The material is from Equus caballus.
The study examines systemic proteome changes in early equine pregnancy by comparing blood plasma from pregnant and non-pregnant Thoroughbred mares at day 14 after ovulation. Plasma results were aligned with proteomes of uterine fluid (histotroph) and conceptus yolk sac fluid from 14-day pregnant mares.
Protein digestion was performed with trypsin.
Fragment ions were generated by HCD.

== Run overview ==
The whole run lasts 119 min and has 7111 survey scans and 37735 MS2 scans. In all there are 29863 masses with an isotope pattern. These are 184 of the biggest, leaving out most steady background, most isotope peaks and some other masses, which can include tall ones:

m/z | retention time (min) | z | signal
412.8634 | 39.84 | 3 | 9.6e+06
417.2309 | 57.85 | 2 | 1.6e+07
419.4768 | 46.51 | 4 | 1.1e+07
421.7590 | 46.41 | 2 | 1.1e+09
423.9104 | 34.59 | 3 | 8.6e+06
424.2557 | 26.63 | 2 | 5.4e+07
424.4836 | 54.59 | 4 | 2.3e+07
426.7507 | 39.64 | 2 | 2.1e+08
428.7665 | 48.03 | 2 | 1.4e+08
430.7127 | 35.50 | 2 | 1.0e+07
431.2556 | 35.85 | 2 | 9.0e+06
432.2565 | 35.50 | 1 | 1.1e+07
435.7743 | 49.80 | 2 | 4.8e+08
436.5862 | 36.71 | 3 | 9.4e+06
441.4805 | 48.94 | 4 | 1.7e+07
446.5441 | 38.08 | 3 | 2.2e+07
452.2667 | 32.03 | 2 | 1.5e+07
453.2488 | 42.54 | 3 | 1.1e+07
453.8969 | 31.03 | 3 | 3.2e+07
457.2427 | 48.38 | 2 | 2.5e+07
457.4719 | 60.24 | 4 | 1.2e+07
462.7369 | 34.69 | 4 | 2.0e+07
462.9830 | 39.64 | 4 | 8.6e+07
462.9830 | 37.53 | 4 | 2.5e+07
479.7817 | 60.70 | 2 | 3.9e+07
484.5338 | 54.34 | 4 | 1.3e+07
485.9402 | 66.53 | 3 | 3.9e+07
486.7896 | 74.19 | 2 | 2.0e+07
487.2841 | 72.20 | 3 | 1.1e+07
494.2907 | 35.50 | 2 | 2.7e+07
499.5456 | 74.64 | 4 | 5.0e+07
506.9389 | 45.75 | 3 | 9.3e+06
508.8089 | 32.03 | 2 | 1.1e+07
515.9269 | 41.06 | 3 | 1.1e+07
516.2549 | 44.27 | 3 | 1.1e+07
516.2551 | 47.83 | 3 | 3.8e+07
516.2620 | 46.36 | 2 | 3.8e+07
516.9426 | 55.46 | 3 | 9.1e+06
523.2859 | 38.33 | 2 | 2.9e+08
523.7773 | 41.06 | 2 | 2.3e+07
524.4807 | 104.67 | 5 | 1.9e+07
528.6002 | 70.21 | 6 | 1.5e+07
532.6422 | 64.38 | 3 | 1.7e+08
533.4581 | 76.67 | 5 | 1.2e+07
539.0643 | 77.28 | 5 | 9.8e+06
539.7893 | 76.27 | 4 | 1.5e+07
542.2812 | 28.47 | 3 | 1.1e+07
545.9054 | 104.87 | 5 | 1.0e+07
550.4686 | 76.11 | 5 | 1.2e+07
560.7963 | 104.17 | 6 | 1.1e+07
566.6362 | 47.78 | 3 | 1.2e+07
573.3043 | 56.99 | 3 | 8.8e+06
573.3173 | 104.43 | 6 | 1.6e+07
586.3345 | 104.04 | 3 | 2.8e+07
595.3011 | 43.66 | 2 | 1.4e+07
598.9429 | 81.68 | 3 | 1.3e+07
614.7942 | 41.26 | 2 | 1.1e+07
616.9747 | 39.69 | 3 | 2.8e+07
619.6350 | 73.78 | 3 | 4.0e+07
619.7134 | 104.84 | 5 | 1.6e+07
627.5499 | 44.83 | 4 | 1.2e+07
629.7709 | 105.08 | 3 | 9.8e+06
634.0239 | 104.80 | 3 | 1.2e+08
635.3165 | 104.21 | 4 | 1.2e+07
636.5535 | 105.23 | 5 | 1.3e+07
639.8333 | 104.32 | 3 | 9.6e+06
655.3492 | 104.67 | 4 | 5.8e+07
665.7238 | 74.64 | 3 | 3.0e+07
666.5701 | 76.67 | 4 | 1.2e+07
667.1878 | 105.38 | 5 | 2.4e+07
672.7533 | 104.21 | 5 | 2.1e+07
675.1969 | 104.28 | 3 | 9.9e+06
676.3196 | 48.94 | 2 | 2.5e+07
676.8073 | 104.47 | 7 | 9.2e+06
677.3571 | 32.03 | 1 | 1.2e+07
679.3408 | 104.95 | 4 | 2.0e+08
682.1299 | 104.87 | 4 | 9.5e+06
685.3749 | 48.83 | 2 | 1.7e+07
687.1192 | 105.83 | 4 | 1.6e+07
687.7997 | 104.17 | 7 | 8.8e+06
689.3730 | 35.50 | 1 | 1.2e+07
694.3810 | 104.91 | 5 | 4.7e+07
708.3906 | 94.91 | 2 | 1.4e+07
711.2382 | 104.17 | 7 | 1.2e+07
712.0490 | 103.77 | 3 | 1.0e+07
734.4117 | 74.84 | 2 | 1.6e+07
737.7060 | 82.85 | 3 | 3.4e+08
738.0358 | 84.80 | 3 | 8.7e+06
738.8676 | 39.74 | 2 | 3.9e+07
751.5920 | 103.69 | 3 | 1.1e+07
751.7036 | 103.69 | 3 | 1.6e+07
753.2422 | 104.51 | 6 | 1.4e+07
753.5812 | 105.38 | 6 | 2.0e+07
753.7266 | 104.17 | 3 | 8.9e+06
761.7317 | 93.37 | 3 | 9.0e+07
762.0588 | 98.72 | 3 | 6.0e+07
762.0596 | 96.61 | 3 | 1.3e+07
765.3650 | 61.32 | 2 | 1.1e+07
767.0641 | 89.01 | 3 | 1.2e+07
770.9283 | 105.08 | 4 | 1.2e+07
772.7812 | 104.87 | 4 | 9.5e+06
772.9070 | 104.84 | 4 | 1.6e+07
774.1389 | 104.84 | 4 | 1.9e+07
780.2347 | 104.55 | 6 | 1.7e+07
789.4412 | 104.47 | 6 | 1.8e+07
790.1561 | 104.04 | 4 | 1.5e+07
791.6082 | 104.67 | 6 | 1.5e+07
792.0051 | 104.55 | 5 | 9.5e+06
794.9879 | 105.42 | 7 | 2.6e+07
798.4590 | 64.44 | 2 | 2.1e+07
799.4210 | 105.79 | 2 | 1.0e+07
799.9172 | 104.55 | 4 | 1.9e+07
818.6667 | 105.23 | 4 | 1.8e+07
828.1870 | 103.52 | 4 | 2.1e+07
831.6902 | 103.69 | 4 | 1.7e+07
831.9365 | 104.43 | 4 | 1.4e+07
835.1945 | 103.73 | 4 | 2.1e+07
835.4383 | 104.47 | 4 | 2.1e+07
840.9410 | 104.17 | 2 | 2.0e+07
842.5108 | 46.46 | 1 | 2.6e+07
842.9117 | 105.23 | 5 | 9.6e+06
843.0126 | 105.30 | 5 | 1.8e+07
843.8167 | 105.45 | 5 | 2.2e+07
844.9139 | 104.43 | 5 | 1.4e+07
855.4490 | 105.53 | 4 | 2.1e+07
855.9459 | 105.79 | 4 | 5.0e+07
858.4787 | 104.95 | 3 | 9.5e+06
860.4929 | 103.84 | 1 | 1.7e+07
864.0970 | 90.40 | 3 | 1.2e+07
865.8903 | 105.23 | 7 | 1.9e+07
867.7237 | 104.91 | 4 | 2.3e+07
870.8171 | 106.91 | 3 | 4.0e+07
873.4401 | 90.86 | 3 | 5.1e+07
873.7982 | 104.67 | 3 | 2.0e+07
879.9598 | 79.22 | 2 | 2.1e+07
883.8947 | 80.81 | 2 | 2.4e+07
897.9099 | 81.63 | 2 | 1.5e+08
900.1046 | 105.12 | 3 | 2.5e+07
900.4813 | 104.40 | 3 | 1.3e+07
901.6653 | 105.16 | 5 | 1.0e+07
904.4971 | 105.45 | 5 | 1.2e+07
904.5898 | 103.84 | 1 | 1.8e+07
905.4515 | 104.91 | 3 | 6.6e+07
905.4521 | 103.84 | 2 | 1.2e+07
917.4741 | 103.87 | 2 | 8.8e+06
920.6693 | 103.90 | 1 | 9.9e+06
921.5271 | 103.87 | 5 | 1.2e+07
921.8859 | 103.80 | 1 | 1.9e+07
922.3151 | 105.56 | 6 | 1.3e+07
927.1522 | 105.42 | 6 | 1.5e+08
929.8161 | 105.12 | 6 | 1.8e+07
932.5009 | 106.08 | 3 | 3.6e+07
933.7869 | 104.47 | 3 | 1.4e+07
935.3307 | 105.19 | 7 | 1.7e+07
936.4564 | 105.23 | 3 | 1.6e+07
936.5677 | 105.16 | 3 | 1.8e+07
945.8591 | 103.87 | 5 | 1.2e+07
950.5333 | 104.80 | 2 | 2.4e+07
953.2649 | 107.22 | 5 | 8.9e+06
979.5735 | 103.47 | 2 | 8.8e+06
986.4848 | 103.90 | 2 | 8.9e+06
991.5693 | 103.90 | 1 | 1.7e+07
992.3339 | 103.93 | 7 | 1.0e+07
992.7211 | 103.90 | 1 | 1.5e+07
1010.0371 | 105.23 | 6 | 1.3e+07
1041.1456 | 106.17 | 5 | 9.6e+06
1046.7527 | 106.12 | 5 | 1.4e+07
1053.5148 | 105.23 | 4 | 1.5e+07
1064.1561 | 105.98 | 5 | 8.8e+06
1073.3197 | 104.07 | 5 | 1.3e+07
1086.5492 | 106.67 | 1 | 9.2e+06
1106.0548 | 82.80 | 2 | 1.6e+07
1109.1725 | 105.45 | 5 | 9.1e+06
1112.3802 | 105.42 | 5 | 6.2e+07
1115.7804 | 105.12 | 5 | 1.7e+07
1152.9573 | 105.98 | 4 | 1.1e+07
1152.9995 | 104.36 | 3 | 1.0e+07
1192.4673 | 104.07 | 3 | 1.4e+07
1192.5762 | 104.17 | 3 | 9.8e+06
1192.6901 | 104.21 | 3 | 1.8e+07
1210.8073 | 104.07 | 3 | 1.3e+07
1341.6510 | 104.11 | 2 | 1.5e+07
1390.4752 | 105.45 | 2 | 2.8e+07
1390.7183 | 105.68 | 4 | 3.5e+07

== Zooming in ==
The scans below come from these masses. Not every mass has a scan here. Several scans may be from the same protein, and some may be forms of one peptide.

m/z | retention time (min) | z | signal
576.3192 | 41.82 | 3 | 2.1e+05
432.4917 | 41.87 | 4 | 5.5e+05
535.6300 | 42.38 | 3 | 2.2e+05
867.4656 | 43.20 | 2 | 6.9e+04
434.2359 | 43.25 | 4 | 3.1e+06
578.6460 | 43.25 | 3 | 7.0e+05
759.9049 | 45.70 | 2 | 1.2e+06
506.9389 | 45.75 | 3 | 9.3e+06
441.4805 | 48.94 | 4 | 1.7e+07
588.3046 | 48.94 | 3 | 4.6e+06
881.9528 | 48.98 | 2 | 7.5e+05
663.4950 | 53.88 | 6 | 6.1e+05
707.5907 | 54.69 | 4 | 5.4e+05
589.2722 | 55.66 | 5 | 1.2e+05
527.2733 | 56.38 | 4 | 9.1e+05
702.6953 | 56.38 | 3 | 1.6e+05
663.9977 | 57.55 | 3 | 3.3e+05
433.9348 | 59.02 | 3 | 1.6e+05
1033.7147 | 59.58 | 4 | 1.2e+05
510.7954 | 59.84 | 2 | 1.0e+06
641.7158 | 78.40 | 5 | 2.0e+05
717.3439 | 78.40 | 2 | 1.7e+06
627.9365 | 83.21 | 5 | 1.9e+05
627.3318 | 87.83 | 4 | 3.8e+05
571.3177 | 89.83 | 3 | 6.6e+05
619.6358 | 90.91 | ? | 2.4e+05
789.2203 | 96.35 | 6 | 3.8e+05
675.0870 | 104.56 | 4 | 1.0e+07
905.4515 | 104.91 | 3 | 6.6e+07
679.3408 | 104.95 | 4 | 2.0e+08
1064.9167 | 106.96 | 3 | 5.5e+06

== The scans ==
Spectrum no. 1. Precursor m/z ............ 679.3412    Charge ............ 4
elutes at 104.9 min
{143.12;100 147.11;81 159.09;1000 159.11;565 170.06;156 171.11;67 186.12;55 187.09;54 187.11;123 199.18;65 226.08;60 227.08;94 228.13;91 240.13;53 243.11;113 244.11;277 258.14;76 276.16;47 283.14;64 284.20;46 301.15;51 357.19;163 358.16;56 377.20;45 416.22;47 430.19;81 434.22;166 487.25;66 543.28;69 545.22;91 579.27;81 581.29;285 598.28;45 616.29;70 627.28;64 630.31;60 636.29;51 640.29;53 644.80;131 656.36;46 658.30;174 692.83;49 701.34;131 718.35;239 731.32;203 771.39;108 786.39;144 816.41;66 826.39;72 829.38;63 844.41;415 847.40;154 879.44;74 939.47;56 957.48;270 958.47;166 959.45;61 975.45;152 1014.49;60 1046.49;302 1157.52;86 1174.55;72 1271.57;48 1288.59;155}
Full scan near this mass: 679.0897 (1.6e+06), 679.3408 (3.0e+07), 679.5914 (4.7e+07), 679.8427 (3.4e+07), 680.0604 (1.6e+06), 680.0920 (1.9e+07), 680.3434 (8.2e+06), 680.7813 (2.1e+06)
Peaks accounted for: 147.11 y1 +K, 276.16 y2 +E, 377.20 y3 +T, 434.22 y4 +G, 581.29 y5 +F, 718.35 y6 +H, 847.40 y7 +E, 283.14 y7³⁺, 975.45 y8 +Q, 1046.49 y9 +A, 1174.55 y10 +Q, 1288.59 y11 +N, 644.80 y11²⁺, 701.34 y12²⁺ +L, 786.39 y14²⁺ +GL, 879.44 y15²⁺ +W, 187.11 b2 +SV, 487.25 b5 +DGK, 616.29 b6 +E, 731.32 b7 +D, 844.41 b8 +L, 957.48 b9 +I, 258.14 y2-H2O, 416.22 y4-H2O, 829.38 y7-H2O, 1157.52 y10-NH3, 579.27 y10-NH3²⁺, 1271.57 y11-NH3, 636.29 y11-NH3²⁺, 692.83 y12-NH3²⁺, 598.28 b6-H2O, 826.39 b8-H2O, 159.11 a2, 816.41 a8, 143.12 int. GL-CO, 171.11 int. GL, 186.12 int. GK, 228.13 int. LN, 243.11 int. NQ, 244.11 int. WG, 284.20 int. GLL, 301.15 int. DGK, 357.19 int. IWG, 358.16 int. EDL, 430.19 int. DGKE, 159.09 imm(W)
Rank 1: SVDGKEDLIWGLLNQAQEHFGTEK, secure

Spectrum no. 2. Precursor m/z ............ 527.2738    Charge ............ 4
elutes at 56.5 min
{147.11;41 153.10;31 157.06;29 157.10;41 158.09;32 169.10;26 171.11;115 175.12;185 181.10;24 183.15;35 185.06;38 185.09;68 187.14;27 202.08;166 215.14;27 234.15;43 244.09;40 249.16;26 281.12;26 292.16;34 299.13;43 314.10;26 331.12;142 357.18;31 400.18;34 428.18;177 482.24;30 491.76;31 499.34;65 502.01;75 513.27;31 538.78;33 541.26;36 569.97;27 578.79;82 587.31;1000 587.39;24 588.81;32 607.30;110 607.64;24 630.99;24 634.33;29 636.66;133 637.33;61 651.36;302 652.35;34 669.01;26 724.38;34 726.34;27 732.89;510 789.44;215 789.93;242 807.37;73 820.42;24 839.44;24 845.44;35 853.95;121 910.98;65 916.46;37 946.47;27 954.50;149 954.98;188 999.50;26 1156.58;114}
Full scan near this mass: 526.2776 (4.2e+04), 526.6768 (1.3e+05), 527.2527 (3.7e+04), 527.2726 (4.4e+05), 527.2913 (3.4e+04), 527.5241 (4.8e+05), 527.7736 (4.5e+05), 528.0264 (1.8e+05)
Peaks accounted for: 175.12 y1 +R, 607.30 y5, 807.37 y7 +AE, 482.24 y8²⁺ +R, 538.78 y9²⁺ +L, 587.31 y10²⁺ +P, 651.36 y11²⁺ +K, 732.89 y12²⁺ +Y, 789.44 y13²⁺ +L, 853.95 y14²⁺ +E, 910.98 y15²⁺ +N, 954.50 y16²⁺ +S, 636.66 y16³⁺, 669.01 y17³⁺ +P, 502.01 y17⁴⁺, 400.18 b4, 158.09 y1-NH3, 1156.58 y10-NH3, 578.79 y10-NH3²⁺, 724.38 y12-NH3²⁺, 845.44 y14-NH3²⁺, 181.10 b2-H2O, 171.11 a2, 157.10 int. PS-CO, 185.09 int. PS, 202.08 int. SN, 244.09 int. NE, 281.12 int. PSN-H2O, 292.16 int. YK, 299.13 int. PSN, 331.12 int. SNE, 357.18 int. NEL, 428.18 int. PSNE, 541.26 int. PSNEL, 789.93 y13²⁺ isotope
Rank 1: TPSNELYKPLRAEGNNFR, secure

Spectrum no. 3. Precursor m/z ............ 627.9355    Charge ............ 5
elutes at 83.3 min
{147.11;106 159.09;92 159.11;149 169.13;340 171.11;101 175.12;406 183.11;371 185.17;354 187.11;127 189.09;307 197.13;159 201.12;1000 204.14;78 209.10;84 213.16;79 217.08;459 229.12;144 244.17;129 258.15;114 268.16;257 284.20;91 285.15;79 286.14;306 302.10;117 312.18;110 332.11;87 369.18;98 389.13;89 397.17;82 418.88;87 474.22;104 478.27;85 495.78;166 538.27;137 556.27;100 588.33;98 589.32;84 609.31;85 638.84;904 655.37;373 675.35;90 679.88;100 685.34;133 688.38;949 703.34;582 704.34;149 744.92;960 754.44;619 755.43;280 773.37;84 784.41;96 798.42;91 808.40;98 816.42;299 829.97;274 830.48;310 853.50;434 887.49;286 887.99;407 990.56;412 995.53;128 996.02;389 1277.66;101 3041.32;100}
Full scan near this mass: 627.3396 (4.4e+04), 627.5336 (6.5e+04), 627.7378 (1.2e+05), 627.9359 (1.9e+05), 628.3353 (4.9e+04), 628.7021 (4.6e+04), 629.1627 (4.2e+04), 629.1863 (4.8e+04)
Peaks accounted for: 175.12 y1 +R, 312.18 y2 +H, 655.37 y5 +TNK, 754.44 y6 +V, 853.50 y7 +V, 990.56 y8 +H, 495.78 y8²⁺, 588.33 y10²⁺ +NA, 638.84 y11²⁺ +T, 688.38 y12²⁺ +V, 744.92 y13²⁺ +I, 829.97 y15²⁺ +GL, 887.49 y16²⁺ +D, 995.53 y18²⁺ +SE, 229.12 b2 +EV, 679.88 y12-NH3²⁺, 478.27 b5-H2O, 201.12 a2, 159.11 int. VS-CO, 169.13 int. VP-CO, 171.11 int. VA, 185.17 int. IV-CO, 187.11 int. VS, 189.09 int. SE-CO, 197.13 int. VP, 209.10 int. AH, 213.16 int. IV, 217.08 int. SE, 258.15 int. VAS, 268.16 int. PVA, 284.20 int. GLI, 286.14 int. DGL, 302.10 int. EDG, 332.11 int. SED, 887.99 y16²⁺ isotope
Rank 1: EVPVASGSGFIVSEDGLIVTNAHVVTNKHR with an M+3 precursor, probable

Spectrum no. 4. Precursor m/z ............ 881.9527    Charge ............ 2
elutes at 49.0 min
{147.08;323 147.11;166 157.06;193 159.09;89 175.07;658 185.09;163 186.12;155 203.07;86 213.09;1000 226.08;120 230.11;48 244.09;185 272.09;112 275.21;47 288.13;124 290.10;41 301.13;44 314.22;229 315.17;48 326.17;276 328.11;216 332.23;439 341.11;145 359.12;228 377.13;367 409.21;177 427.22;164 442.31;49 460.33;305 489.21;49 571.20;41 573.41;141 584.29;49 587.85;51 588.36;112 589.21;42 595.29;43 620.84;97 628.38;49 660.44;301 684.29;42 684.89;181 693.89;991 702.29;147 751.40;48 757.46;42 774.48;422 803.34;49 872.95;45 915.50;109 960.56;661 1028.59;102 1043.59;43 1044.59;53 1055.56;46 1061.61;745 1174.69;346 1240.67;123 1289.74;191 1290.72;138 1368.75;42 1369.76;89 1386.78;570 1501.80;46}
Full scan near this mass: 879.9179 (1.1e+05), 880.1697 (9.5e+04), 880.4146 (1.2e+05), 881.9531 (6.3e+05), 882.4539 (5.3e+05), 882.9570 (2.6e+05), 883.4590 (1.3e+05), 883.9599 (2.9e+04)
Peaks accounted for: 147.11 y1 +K, 275.21 y2 +K, 332.23 y3 +G, 460.33 y4 +K, 573.41 y5 +L, 660.44 y6 +S, 774.48 y7 +N, 960.56 y8 +W, 1061.61 y9 +T, 1174.69 y10 +L, 587.85 y10²⁺, 1289.74 y11 +D, 1386.78 y12 +P, 693.89 y12²⁺, 1501.80 y13 +D, 751.40 y13²⁺, 175.07 b2 +SS, 377.13 b4 +SD, 589.21 b6 +PD, 702.29 b7 +L, 803.34 b8 +T, 314.22 y3-H2O, 442.31 y4-H2O, 757.46 y7-NH3, 1043.59 y9-H2O, 1044.59 y9-NH3, 1368.75 y12-H2O, 1369.76 y12-NH3, 684.89 y12-H2O²⁺, 157.06 b2-H2O, 244.09 b3-H2O, 359.12 b4-H2O, 571.20 b6-H2O, 684.29 b7-H2O, 147.08 a2, 872.95 prec-H2O²⁺, 185.09 int. DP-CO, 186.12 int. KG, 203.07 int. SD, 213.09 int. DP, 272.09 int. SSD-H2O, 288.13 int. TW, 290.10 int. SSD, 301.13 int. WN, 315.17 int. NSL, 326.17 int. PDL, 328.11 int. DPD, 427.22 int. PDLT, 489.21 int. TWNS, 159.09 imm(W)
Rank 1: SSSDPDLTWNSLKGKK, secure

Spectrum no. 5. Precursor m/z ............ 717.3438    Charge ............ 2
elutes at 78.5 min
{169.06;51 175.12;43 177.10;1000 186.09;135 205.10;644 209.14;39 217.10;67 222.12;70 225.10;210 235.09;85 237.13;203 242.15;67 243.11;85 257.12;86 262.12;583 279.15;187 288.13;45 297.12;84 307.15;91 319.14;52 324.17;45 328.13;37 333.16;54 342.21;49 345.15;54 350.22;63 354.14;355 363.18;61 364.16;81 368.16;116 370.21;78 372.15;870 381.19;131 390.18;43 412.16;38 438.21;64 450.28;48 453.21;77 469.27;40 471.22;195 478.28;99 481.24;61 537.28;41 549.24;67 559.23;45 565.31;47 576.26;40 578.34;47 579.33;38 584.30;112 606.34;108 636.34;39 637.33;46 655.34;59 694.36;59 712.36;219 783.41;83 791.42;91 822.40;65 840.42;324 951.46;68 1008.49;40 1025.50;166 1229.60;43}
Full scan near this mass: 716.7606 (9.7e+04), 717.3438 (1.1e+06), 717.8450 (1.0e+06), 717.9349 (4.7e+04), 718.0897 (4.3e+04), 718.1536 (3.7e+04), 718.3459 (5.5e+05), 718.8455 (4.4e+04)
Peaks accounted for: 235.09 y2 +SE, 372.15 y3 +H, 471.22 y4 +V, 584.30 y5 +L, 655.34 y6 +A, 712.36 y7 +G, 783.41 y8 +A, 840.42 y9 +G, 1025.50 y11 +GQ, 1229.60 y13 +GF, 205.10 b2 +GF, 262.12 b3 +G, 354.14 y3-H2O, 453.21 y4-H2O, 637.33 y6-H2O, 951.46 y10-NH3, 576.26 b6-H2O, 177.10 a2, 186.09 int. GQ, 209.14 int. VH-CO, 225.10 int. HS, 237.13 int. VH, 242.15 int. GAL, 243.11 int. GQG, 257.12 int. QGA, 324.17 int. VHS, 333.16 int. FGQ, 350.22 int. LVH, 390.18 int. GFGQ
Rank 1: GFGFGQGAGALVHSE, secure

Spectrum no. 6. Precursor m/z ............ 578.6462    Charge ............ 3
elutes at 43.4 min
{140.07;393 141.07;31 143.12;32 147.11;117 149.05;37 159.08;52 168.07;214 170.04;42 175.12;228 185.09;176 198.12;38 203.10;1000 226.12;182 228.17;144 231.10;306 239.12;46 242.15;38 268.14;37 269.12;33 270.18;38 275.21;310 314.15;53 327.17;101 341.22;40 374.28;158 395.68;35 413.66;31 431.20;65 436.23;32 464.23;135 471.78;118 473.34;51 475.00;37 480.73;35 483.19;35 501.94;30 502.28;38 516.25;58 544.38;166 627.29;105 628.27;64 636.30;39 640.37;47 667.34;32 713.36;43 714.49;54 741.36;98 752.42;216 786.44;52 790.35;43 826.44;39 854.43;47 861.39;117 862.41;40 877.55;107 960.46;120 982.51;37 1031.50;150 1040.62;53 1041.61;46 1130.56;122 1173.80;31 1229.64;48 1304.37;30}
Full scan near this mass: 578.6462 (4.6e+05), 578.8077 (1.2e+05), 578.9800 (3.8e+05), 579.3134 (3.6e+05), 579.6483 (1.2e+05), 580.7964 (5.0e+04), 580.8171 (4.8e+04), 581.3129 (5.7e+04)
Peaks accounted for: 147.11 y1 +K, 275.21 y2 +K, 374.28 y3 +V, 473.34 y4 +V, 544.38 y5 +A, 714.49 y7 +AV, 877.55 y8 +Y, 1040.62 y9 +Y, 752.42 y13²⁺, 231.10 b2 +TE, 203.10 a2, 242.15 int. AVA, 270.18 int. VAV, 327.17 int. PQT, 341.22 int. AVAV, 464.23 int. PQTH, 627.29 int. PQTHY, 790.35 int. PQTHYY
Rank 1: TEPQTHYYAVAVVKK, secure

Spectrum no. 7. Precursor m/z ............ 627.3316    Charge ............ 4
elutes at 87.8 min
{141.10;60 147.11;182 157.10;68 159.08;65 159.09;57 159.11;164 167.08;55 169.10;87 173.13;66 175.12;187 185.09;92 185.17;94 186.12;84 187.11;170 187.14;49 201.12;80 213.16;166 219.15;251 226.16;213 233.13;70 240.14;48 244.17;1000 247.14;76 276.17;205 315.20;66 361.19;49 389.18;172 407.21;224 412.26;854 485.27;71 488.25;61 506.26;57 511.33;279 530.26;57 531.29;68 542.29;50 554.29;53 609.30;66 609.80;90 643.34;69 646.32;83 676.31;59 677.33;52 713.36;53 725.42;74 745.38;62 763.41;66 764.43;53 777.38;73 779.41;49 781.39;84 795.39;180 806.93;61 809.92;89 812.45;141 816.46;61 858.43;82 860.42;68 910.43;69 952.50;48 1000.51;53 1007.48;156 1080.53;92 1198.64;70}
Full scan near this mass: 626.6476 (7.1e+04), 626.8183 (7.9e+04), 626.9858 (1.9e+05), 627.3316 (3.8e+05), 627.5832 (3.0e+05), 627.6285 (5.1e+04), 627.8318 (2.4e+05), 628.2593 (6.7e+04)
Peaks accounted for: 147.11 y1 +K, 244.17 y2 +P, 315.20 y3 +A, 412.26 y4 +P, 511.33 y5 +V, 725.42 y7 +VD, 812.45 y8 +S, 1198.64 y12, 763.41 y16²⁺, 806.93 y17²⁺ +S, 276.17 b2 +FK, 407.21 b3 +M, 795.39 b7, 226.16 y2-H2O, 777.38 b7-H2O, 646.32 b13-NH3²⁺, 141.10 int. PA-CO, 157.10 int. GV, 159.08 int. SA, 159.11 int. VS-CO, 167.08 int. PS-H2O, 169.10 int. PA, 185.09 int. PS, 186.12 int. GK, 187.11 int. VS, 389.18 int. PSFG, 488.25 int. PSFGV
Rank 1: FKMPSFGVSAAGKDLGTSVDVPAPK, secure

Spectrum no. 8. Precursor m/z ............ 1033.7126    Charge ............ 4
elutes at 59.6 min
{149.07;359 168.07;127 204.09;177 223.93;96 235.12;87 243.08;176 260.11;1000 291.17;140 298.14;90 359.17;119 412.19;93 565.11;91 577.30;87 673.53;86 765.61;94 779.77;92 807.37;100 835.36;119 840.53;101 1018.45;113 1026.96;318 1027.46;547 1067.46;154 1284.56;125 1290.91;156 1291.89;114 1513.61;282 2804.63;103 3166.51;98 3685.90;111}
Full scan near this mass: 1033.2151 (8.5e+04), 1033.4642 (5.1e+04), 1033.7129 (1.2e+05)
Peaks accounted for: 291.17 y3 +GSK, 577.30 y6 +SQA, 1067.46 y10, 1513.61 y14, 1026.96 y19²⁺, 260.11 b2 +MQ, 359.17 b3 +V, 1018.45 y19-NH3²⁺, 243.08 b2-NH3, 235.12 int. PH, 298.14 int. PAE, 1027.46 y19²⁺ isotope
Rank 1: MQVDQEEPHVEEQQQQLPAENKTESEEMETSQAGSK with an M+3 precursor, uncertain

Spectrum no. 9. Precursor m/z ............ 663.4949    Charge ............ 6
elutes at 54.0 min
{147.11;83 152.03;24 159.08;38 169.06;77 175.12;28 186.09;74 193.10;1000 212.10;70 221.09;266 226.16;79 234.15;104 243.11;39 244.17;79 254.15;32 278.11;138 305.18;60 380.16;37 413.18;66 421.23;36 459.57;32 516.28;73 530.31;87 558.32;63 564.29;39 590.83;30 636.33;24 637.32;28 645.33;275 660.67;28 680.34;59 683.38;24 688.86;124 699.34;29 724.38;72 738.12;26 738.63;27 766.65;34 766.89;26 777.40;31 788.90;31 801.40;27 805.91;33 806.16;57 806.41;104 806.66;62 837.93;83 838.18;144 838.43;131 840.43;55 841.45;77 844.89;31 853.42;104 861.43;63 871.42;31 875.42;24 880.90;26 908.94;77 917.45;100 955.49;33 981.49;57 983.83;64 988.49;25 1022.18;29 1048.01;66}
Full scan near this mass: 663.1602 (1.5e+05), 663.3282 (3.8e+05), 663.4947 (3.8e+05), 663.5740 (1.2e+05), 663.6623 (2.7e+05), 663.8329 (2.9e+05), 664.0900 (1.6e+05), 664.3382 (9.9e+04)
Peaks accounted for: 147.11 y1 +K, 234.15 y2 +S, 305.18 y3 +A, 516.28 y5 +PN, 688.86 y13²⁺, 459.57 y13³⁺, 724.38 y14²⁺ +A, 788.90 y15²⁺ +E, 853.42 y16²⁺ +E, 917.45 y17²⁺ +Q, 981.49 y18²⁺ +K, 983.83 y28³⁺, 221.09 b2 +GY, 278.11 b3 +G, 680.34 y13-NH3²⁺, 908.94 y17-NH3²⁺, 193.10 a2, 159.08 int. GT, 186.09 int. GQ, 212.10 int. NP, 243.11 int. GQG
Rank 1: GYGYGQGAGTLSTDKGESLGIKQEEAPGHRPTTNPNASK with an M+2 precursor, probable

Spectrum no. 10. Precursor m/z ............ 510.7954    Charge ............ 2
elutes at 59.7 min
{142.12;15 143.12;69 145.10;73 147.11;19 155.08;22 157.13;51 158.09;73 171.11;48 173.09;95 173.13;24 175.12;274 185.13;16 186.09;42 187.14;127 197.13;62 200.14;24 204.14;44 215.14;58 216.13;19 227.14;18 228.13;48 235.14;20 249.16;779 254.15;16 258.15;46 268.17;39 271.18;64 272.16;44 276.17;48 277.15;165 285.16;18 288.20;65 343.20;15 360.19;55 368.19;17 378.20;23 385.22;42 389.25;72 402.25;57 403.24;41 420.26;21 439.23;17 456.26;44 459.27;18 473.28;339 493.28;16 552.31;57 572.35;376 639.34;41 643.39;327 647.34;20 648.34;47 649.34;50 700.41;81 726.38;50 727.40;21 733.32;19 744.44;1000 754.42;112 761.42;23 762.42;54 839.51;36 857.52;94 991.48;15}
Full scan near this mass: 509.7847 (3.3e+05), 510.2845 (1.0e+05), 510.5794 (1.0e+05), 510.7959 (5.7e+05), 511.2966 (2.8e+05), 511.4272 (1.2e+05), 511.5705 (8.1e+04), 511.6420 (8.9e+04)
Peaks accounted for: 175.12 y1 +R, 288.20 y2 +L, 402.25 y3 +N, 473.28 y4 +A, 572.35 y5 +V, 643.39 y6 +A, 744.44 y7 +T, 857.52 y8 +L, 277.15 b2 +YL, 378.20 b3 +T, 158.09 y1-NH3, 271.18 y2-NH3, 385.22 y3-NH3, 456.26 y4-NH3, 727.40 y7-NH3, 839.51 y8-H2O, 420.26 y8-H2O²⁺, 360.19 b3-H2O, 249.16 a2, 143.12 int. AV-CO, 145.10 int. TA-CO, 155.08 int. TA-H2O, 171.11 int. AV, 173.09 int. TA, 186.09 int. AN, 187.14 int. LT-CO, 197.13 int. LT-H2O, 200.14 int. NL-CO, 215.14 int. LT, 228.13 int. NL, 254.15 int. TAV-H2O, 272.16 int. TAV, 285.16 int. VAN, 343.20 int. TAVA
Rank 1: YLTAVANLR, secure

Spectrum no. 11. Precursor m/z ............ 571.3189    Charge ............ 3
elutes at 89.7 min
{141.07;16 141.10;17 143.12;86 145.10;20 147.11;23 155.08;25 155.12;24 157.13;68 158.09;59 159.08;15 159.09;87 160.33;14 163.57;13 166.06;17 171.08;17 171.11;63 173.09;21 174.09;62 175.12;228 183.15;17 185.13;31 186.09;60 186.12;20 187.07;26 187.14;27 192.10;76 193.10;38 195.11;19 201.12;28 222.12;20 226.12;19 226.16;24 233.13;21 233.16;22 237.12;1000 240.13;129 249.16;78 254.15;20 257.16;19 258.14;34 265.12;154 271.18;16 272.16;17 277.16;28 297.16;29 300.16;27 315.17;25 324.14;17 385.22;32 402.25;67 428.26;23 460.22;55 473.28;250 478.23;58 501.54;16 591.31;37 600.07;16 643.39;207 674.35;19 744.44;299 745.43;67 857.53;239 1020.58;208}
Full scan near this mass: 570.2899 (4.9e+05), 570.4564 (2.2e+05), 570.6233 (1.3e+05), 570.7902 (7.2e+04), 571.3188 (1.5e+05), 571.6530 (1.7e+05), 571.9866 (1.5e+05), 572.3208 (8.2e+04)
Against scan 10, the neutral mass is about 691.36 Da heavier. Recurring here: that scan's y1, y3, y4, y6, y7 and y8.
Peaks accounted for: 175.12 y1 +R, 402.25 y3 +NL, 473.28 y4 +A, 643.39 y6 +AV, 744.44 y7 +T, 857.53 y8 +L, 1020.58 y9 +Y, 265.12 b2 +TY, 158.09 y1-NH3, 271.18 y2-NH3, 385.22 y3-NH3, 674.35 b6-H2O, 237.12 a2, 143.12 int. LG-CO, 145.10 int. TA-CO, 155.08 int. TA-H2O, 171.11 int. LG, 173.09 int. TA, 186.09 int. AN, 187.07 int. GE, 240.13 int. EK-H2O, 249.16 int. YL-CO, 254.15 int. TAV-H2O, 258.14 int. EK, 272.16 int. TAV, 277.16 int. YL, 297.16 int. GEK-H2O, 300.16 int. LGE, 315.17 int. GEK, 478.23 int. GEKY
Rank 1: TYLGEKYLTAVANLR, secure

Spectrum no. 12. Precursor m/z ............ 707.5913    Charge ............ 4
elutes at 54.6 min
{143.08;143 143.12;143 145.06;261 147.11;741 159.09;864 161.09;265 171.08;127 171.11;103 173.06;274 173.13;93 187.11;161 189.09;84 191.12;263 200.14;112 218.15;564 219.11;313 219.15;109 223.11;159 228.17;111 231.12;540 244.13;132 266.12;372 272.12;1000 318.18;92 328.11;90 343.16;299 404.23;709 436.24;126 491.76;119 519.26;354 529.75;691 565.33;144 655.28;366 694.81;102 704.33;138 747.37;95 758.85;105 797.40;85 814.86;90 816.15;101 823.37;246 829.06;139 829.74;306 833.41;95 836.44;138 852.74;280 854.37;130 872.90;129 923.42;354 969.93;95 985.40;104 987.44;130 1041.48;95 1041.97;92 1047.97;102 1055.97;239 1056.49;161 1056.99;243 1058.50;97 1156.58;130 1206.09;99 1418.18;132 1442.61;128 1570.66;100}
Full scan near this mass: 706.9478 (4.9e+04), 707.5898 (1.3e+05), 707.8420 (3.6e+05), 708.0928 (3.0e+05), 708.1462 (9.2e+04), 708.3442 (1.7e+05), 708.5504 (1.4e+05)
Peaks accounted for: 147.11 y1 +K, 218.15 y2 +A, 404.23 y3 +W, 519.26 y4 +D, 1058.50 y9, 529.75 y9²⁺, 694.81 y12²⁺ +NTD, 758.85 y13²⁺ +Q, 823.37 y14²⁺ +E, 872.90 y15²⁺ +V, 923.42 y16²⁺ +T, 987.44 y17²⁺ +Q, 1055.97 y18²⁺ +H, 704.33 y18³⁺, 829.06 y21³⁺ +FVK, 852.74 y22³⁺ +A, 173.06 b2 +GD, 272.12 b3 +V, 343.16 b4 +A, 491.76 b9²⁺, 200.14 y2-H2O, 1041.48 y9-NH3, 814.86 y14-NH3²⁺, 836.44 b8-H2O, 145.06 a2, 244.13 a3, 143.12 int. VA-CO, 171.11 int. VA, 191.12 int. AF-CO, 219.11 int. AF, 228.17 int. VK, 266.12 int. HQ, 318.18 int. VAF, 328.11 int. PDD, 159.09 imm(W)
Rank 1: GDVAFVKHQTVEQNTDGRNPDDWAK, secure

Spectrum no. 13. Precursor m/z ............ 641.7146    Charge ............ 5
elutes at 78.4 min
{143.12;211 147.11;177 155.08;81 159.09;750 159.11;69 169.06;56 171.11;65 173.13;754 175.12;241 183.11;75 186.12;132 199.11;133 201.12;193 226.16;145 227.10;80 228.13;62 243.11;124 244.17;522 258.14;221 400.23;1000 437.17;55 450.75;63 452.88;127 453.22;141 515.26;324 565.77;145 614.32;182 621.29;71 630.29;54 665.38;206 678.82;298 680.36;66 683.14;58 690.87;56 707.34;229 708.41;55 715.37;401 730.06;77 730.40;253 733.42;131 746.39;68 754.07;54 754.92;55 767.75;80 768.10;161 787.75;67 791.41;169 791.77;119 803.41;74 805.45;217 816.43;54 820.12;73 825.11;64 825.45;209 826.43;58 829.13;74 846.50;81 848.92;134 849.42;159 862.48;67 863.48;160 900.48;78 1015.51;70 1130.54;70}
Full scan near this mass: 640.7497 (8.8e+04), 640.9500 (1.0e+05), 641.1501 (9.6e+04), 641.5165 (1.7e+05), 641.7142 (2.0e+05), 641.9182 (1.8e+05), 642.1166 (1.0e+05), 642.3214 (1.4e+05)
Peaks accounted for: 175.12 y1 +R, 400.23 y4 +GPA, 515.26 y5 +D, 614.32 y6 +V, 715.37 y7 +T, 900.48 y9 +GK, 450.75 y9²⁺, 1015.51 y10 +D, 1130.54 y11 +D, 565.77 y11²⁺, 630.29 y12²⁺ +E, 678.82 y13²⁺ +P, 452.88 y13³⁺, 707.34 y14²⁺ +G, 201.12 b2 +SL, 258.14 b3 +G, 680.36 b12²⁺, 825.45 y8-H2O, 826.43 y8-NH3, 621.29 y12-H2O²⁺, 183.11 b2-H2O, 173.13 a2, 143.12 int. LG-CO, 155.08 int. GP, 171.11 int. LG, 186.12 int. GK, 199.11 int. PE-CO, 227.10 int. PE, 228.13 int. LN, 159.09 imm(W), 453.22 y13³⁺ isotope
Rank 1: SLGLNPNHIHIYSASWGPEDDGKTVDGPAR with an M+1 precursor, uncertain; SLGLN(+0.98)PNHIHIYSASWGPEDDGKTVDGPAR, outside chance; SLGLNPN(+0.98)HIHIYSASWGPEDDGKTVDGPAR, outside chance

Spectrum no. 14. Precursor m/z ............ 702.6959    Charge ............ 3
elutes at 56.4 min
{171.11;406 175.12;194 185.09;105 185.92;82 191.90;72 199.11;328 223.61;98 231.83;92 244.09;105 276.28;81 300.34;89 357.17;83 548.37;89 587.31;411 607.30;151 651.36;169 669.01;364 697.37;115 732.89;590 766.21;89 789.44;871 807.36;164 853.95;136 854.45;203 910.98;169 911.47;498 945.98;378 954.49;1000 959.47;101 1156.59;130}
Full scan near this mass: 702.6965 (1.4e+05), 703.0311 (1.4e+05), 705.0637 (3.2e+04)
Same neutral mass as scan 2, in a different charge state and at about the same time. Recurring here: scan 2's y10²⁺, y11²⁺, y12²⁺, y13²⁺, y14²⁺, y15²⁺, y16²⁺ and y17³⁺.
Peaks accounted for: 175.12 y1 +R, 607.30 y5, 807.36 y7 +AE, 587.31 y10²⁺ +PLR, 651.36 y11²⁺ +K, 732.89 y12²⁺ +Y, 789.44 y13²⁺ +L, 853.95 y14²⁺ +E, 910.98 y15²⁺ +N, 954.49 y16²⁺ +S, 669.01 y17³⁺ +P, 199.11 b2 +TP, 1156.59 y10-NH3, 945.98 y16-NH3²⁺, 171.11 a2, 185.09 int. PS, 244.09 int. NE, 854.45 y14²⁺ isotope
Rank 1: TPSNELYKPLRAEGNNFR, secure

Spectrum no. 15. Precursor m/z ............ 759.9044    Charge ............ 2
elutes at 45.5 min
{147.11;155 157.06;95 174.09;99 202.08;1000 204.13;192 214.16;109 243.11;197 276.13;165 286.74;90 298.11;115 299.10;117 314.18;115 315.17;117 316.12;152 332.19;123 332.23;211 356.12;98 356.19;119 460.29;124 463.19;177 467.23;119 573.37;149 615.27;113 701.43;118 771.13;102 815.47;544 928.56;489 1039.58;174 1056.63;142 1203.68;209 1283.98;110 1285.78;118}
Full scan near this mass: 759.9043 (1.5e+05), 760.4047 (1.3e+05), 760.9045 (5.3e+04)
Peaks accounted for: 147.11 y1 +K, 332.23 y3 +GK, 460.29 y4 +Q, 573.37 y5 +L, 701.43 y6 +Q, 815.47 y7 +N, 928.56 y8 +L, 1203.68 y10 +FQ, 202.08 b2 +NS, 316.12 b3 +N, 463.19 b4 +F, 1039.58 y9-NH3, 298.11 b3-H2O, 299.10 b3-NH3, 174.09 a2, 243.11 int. NQ, 276.13 int. FQ, 314.18 int. QGK, 356.19 int. QLN
Rank 1: NSNFQLNQLQGKK, secure

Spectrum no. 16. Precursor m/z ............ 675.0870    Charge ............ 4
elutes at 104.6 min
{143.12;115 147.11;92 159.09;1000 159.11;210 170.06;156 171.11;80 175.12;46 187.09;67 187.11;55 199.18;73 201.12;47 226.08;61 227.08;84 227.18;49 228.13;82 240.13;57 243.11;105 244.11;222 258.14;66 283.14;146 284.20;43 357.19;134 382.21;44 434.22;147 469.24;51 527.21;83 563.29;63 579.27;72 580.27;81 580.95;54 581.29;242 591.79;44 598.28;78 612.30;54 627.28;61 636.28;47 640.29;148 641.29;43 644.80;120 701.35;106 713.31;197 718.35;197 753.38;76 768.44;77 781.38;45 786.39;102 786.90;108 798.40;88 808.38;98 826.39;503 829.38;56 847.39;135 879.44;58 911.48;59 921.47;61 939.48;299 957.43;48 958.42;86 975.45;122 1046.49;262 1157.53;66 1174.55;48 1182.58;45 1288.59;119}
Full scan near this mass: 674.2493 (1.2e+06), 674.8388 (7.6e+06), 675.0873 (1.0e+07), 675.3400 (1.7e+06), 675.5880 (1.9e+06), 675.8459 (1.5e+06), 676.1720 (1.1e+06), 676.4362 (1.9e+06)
Peaks accounted for: none
Rank 1: unassigned

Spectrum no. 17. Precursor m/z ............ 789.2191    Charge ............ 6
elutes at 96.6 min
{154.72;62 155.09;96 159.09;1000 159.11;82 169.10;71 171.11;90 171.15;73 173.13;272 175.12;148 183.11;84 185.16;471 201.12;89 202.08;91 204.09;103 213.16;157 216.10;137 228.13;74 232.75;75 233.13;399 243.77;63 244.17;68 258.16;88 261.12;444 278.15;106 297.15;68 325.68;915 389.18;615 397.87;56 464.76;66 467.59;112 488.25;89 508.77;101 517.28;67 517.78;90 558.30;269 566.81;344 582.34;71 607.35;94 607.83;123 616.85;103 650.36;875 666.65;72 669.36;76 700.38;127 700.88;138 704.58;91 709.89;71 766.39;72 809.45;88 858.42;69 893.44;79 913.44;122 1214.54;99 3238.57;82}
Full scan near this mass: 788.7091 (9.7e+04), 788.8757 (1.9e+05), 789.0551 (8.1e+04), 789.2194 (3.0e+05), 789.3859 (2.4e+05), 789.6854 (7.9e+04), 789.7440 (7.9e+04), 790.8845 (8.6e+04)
Peaks accounted for: none
Rank 1: unassigned

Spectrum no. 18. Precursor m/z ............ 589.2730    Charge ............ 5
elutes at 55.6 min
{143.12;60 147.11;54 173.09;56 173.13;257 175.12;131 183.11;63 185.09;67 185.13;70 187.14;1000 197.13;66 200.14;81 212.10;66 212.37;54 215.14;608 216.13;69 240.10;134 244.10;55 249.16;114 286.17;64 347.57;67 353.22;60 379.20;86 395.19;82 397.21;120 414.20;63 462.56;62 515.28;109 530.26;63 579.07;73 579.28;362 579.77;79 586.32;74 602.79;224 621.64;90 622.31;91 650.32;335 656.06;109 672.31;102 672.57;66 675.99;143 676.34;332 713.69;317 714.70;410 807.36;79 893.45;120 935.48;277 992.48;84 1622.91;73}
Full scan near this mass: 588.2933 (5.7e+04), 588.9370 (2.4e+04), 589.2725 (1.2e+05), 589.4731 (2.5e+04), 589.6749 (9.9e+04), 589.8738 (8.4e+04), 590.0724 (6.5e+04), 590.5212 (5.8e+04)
Peaks accounted for: none
Rank 1: not identified

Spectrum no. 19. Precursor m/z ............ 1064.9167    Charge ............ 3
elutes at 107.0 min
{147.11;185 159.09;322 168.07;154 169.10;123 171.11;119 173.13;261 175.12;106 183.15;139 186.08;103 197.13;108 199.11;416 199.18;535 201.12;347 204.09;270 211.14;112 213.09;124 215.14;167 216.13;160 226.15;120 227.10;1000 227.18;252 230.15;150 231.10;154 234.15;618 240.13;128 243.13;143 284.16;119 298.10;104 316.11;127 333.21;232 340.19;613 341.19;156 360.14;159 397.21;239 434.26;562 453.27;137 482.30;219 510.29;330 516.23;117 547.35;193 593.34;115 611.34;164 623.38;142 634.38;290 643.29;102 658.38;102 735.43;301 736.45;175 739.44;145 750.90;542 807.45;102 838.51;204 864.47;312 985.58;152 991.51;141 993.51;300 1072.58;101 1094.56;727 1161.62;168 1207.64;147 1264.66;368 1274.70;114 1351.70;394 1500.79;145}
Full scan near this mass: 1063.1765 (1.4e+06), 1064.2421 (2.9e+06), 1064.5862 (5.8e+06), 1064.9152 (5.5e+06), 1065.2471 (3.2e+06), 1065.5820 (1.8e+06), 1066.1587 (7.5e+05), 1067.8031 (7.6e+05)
Peaks accounted for: none
Rank 1: no peptide assigned

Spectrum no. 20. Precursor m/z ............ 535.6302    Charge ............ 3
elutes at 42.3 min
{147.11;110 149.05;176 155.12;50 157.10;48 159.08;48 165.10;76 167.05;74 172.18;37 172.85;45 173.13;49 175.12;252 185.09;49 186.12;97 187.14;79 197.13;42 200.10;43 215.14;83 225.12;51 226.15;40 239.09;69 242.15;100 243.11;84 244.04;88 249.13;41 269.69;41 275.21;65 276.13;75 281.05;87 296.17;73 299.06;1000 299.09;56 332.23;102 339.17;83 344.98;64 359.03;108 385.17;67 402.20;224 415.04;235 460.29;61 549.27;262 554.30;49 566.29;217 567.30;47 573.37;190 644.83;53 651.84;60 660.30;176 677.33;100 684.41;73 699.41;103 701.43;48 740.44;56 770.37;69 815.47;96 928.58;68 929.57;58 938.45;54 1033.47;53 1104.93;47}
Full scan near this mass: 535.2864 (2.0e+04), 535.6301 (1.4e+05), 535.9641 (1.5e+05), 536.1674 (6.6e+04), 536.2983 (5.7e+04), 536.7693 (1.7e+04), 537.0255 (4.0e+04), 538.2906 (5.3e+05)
Peaks accounted for: 147.11 y1 +K, 275.21 y2 +K, 332.23 y3 +G, 460.29 y4 +Q, 573.37 y5 +L, 701.43 y6 +Q, 815.47 y7 +N, 402.20 b4, 549.27 b5 +F, 677.33 b6 +Q, 339.17 b6²⁺, 684.41 y6-NH3, 385.17 b4-NH3, 660.30 b6-NH3
Rank 1: KASDFQLNQLQGKK, secure

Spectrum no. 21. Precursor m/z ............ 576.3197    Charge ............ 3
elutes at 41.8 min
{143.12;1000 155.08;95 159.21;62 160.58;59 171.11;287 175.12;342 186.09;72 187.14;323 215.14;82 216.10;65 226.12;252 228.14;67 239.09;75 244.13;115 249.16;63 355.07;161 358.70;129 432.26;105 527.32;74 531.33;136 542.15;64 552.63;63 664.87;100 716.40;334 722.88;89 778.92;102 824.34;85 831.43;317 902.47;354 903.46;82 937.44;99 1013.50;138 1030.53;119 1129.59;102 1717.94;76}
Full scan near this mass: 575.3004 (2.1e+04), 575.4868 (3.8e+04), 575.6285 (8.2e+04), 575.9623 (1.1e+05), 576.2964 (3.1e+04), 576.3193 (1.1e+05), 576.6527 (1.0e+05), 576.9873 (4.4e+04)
Peaks accounted for: 175.12 y1 +R, 432.26 y3 +KE, 531.33 y4 +V, 716.40 y6 +GQ, 358.70 y6²⁺, 831.43 y7 +D, 902.47 y8 +A, 1030.53 y9 +Q, 1129.59 y10 +V, 664.87 y12²⁺ +KA, 778.92 y14²⁺ +LD, 171.11 b2 +AV, 527.32 b5 +LDK, 1013.50 y9-NH3, 143.12 a2, 186.09 int. GQ, 228.14 int. VQ, 244.13 int. DK
Rank 1: AVLDKAVQADGQVKER, secure

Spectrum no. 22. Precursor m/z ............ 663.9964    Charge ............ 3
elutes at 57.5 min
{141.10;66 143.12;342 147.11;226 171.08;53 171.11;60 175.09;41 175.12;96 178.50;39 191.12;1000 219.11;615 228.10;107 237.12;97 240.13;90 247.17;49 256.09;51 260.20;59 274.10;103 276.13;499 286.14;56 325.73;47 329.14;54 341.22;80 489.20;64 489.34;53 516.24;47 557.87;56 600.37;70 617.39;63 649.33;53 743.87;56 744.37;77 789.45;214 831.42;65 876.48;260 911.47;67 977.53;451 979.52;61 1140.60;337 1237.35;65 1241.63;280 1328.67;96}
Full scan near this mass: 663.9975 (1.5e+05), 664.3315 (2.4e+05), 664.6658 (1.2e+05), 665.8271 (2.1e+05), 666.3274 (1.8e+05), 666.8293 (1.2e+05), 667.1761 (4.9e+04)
Peaks accounted for: 147.11 y1 +K, 260.20 y2 +I, 489.34 y4 +KT, 617.39 y5 +Q, 789.45 y7 +GD, 876.48 y8 +S, 977.53 y9 +T, 1140.60 y10 +Y, 1241.63 y11 +T, 1328.67 y12 +S, 743.87 y14²⁺ +GT, 219.11 b2 +FA, 276.13 b3 +G, 600.37 y5-NH3, 191.12 a2, 143.12 int. GI-CO, 171.11 int. GI, 256.09 int. DGT-H2O, 274.10 int. DGT, 286.14 int. GID, 744.37 y14²⁺ isotope
Rank 1: FAGIDGTSTYTSGDQKTIK, secure

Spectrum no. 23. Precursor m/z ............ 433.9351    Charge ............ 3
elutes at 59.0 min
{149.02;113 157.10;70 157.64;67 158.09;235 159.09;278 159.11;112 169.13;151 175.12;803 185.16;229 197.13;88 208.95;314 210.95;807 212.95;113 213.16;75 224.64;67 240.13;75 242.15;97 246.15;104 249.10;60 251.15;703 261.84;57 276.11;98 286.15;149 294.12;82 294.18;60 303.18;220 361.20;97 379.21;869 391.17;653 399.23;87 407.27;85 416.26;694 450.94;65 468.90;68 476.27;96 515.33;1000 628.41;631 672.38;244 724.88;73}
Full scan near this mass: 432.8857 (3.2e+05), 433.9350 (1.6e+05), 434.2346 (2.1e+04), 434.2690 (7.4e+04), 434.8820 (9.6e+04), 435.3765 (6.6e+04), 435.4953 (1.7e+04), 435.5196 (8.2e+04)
Peaks accounted for: 175.12 y1 +R, 303.18 y2 +Q, 416.26 y3 +L, 515.33 y4 +V, 628.41 y5 +I, 251.15 b2 +LH, 379.21 b3 +Q, 476.27 b4 +P, 672.38 b6 +PV, 158.09 y1-NH3, 286.15 y2-NH3, 399.23 y3-NH3, 361.20 b3-H2O, 169.13 int. PV-CO, 185.16 int. VI-CO, 197.13 int. PV, 213.16 int. VI, 242.15 int. LQ, 407.27 int. PPVI
Rank 1: LHQPPVIVLQR, secure

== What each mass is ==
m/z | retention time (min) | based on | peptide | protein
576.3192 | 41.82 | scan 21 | AVLDKAVQADGQVKER | PDCD6IP
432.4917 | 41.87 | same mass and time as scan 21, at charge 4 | AVLDKAVQADGQVKER | PDCD6IP
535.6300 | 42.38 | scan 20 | KASDFQLNQLQGKK | a variant or close relative of TF
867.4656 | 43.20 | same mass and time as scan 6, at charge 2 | TEPQTHYYAVAVVKK | TF
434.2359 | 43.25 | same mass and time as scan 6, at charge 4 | TEPQTHYYAVAVVKK | TF
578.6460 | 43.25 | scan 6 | TEPQTHYYAVAVVKK | TF
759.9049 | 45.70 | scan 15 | NSNFQLNQLQGKK | TF
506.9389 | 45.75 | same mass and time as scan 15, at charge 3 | NSNFQLNQLQGKK | TF
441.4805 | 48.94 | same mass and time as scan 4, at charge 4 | SSSDPDLTWNSLKGKK | TF
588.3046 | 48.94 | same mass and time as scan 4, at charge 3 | SSSDPDLTWNSLKGKK | TF
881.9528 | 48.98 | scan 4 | SSSDPDLTWNSLKGKK | TF
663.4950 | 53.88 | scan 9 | GYGYGQGAGTLSTDKGESLGIKQEEAPGHRPTTNPNASK with an M+2 precursor | CSRP1
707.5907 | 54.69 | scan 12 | GDVAFVKHQTVEQNTDGRNPDDWAK | TF
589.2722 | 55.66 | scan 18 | no label | -
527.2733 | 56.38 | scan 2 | TPSNELYKPLRAEGNNFR | PDCD6IP
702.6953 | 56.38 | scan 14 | TPSNELYKPLRAEGNNFR | PDCD6IP
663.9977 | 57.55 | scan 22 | FAGIDGTSTYTSGDQKTIK | TGFB2
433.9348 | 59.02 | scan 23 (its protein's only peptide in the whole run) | LHQPPVIVLQR | HTRA1 (rests on one peptide)
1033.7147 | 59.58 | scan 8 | MQVDQEEPHVEEQQQQLPAENKTESEEMETSQAGSK with an M+3 precursor (uncertain) | HSPA4, if the peptide is right
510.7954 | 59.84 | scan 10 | YLTAVANLR | TF
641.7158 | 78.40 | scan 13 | SLGLNPNHIHIYSASWGPEDDGKTVDGPAR with an M+1 precursor (uncertain) | FURIN
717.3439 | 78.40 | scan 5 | GFGFGQGAGALVHSE | CSRP1
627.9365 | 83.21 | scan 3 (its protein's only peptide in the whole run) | EVPVASGSGFIVSEDGLIVTNAHVVTNKHR with an M+3 precursor | HTRA1 (rests on one peptide)
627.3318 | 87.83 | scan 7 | FKMPSFGVSAAGKDLGTSVDVPAPK | AHNAK nucleoprotein 2 (A0A5F5PN84)
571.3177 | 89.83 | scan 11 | TYLGEKYLTAVANLR | TF
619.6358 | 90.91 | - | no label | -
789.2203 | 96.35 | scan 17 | no label | -
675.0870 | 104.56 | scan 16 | no label | -
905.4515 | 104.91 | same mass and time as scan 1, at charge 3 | SVDGKEDLIWGLLNQAQEHFGTEK | TF
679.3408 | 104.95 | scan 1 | SVDGKEDLIWGLLNQAQEHFGTEK | TF
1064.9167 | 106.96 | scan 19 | no label | -

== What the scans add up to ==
- Scans 1, 4, 6, 10, 11, 12, 15 and 20: 8 peptides of Serotransferrin (TF, P27425) or of its close relatives.
- Scans 2, 14 and 21: 2 peptides of Programmed cell death 6-interacting protein (PDCD6IP, A0A3Q2HWB5). These scans cover residues 479-512 of its 907 residues.
- Scans 3 and 23: 2 peptides of Serine protease HTRA1 (HTRA1, A0A3Q2H9Q8). These scans cover residues 184-194 and 255-284 of its 537 residues.
- Scans 5 and 9: 2 peptides of Cysteine and glycine-rich protein 1 (CSRP1, A0A9L0SM87). These scans cover residues 97-135 and 206-220 of its 220 residues.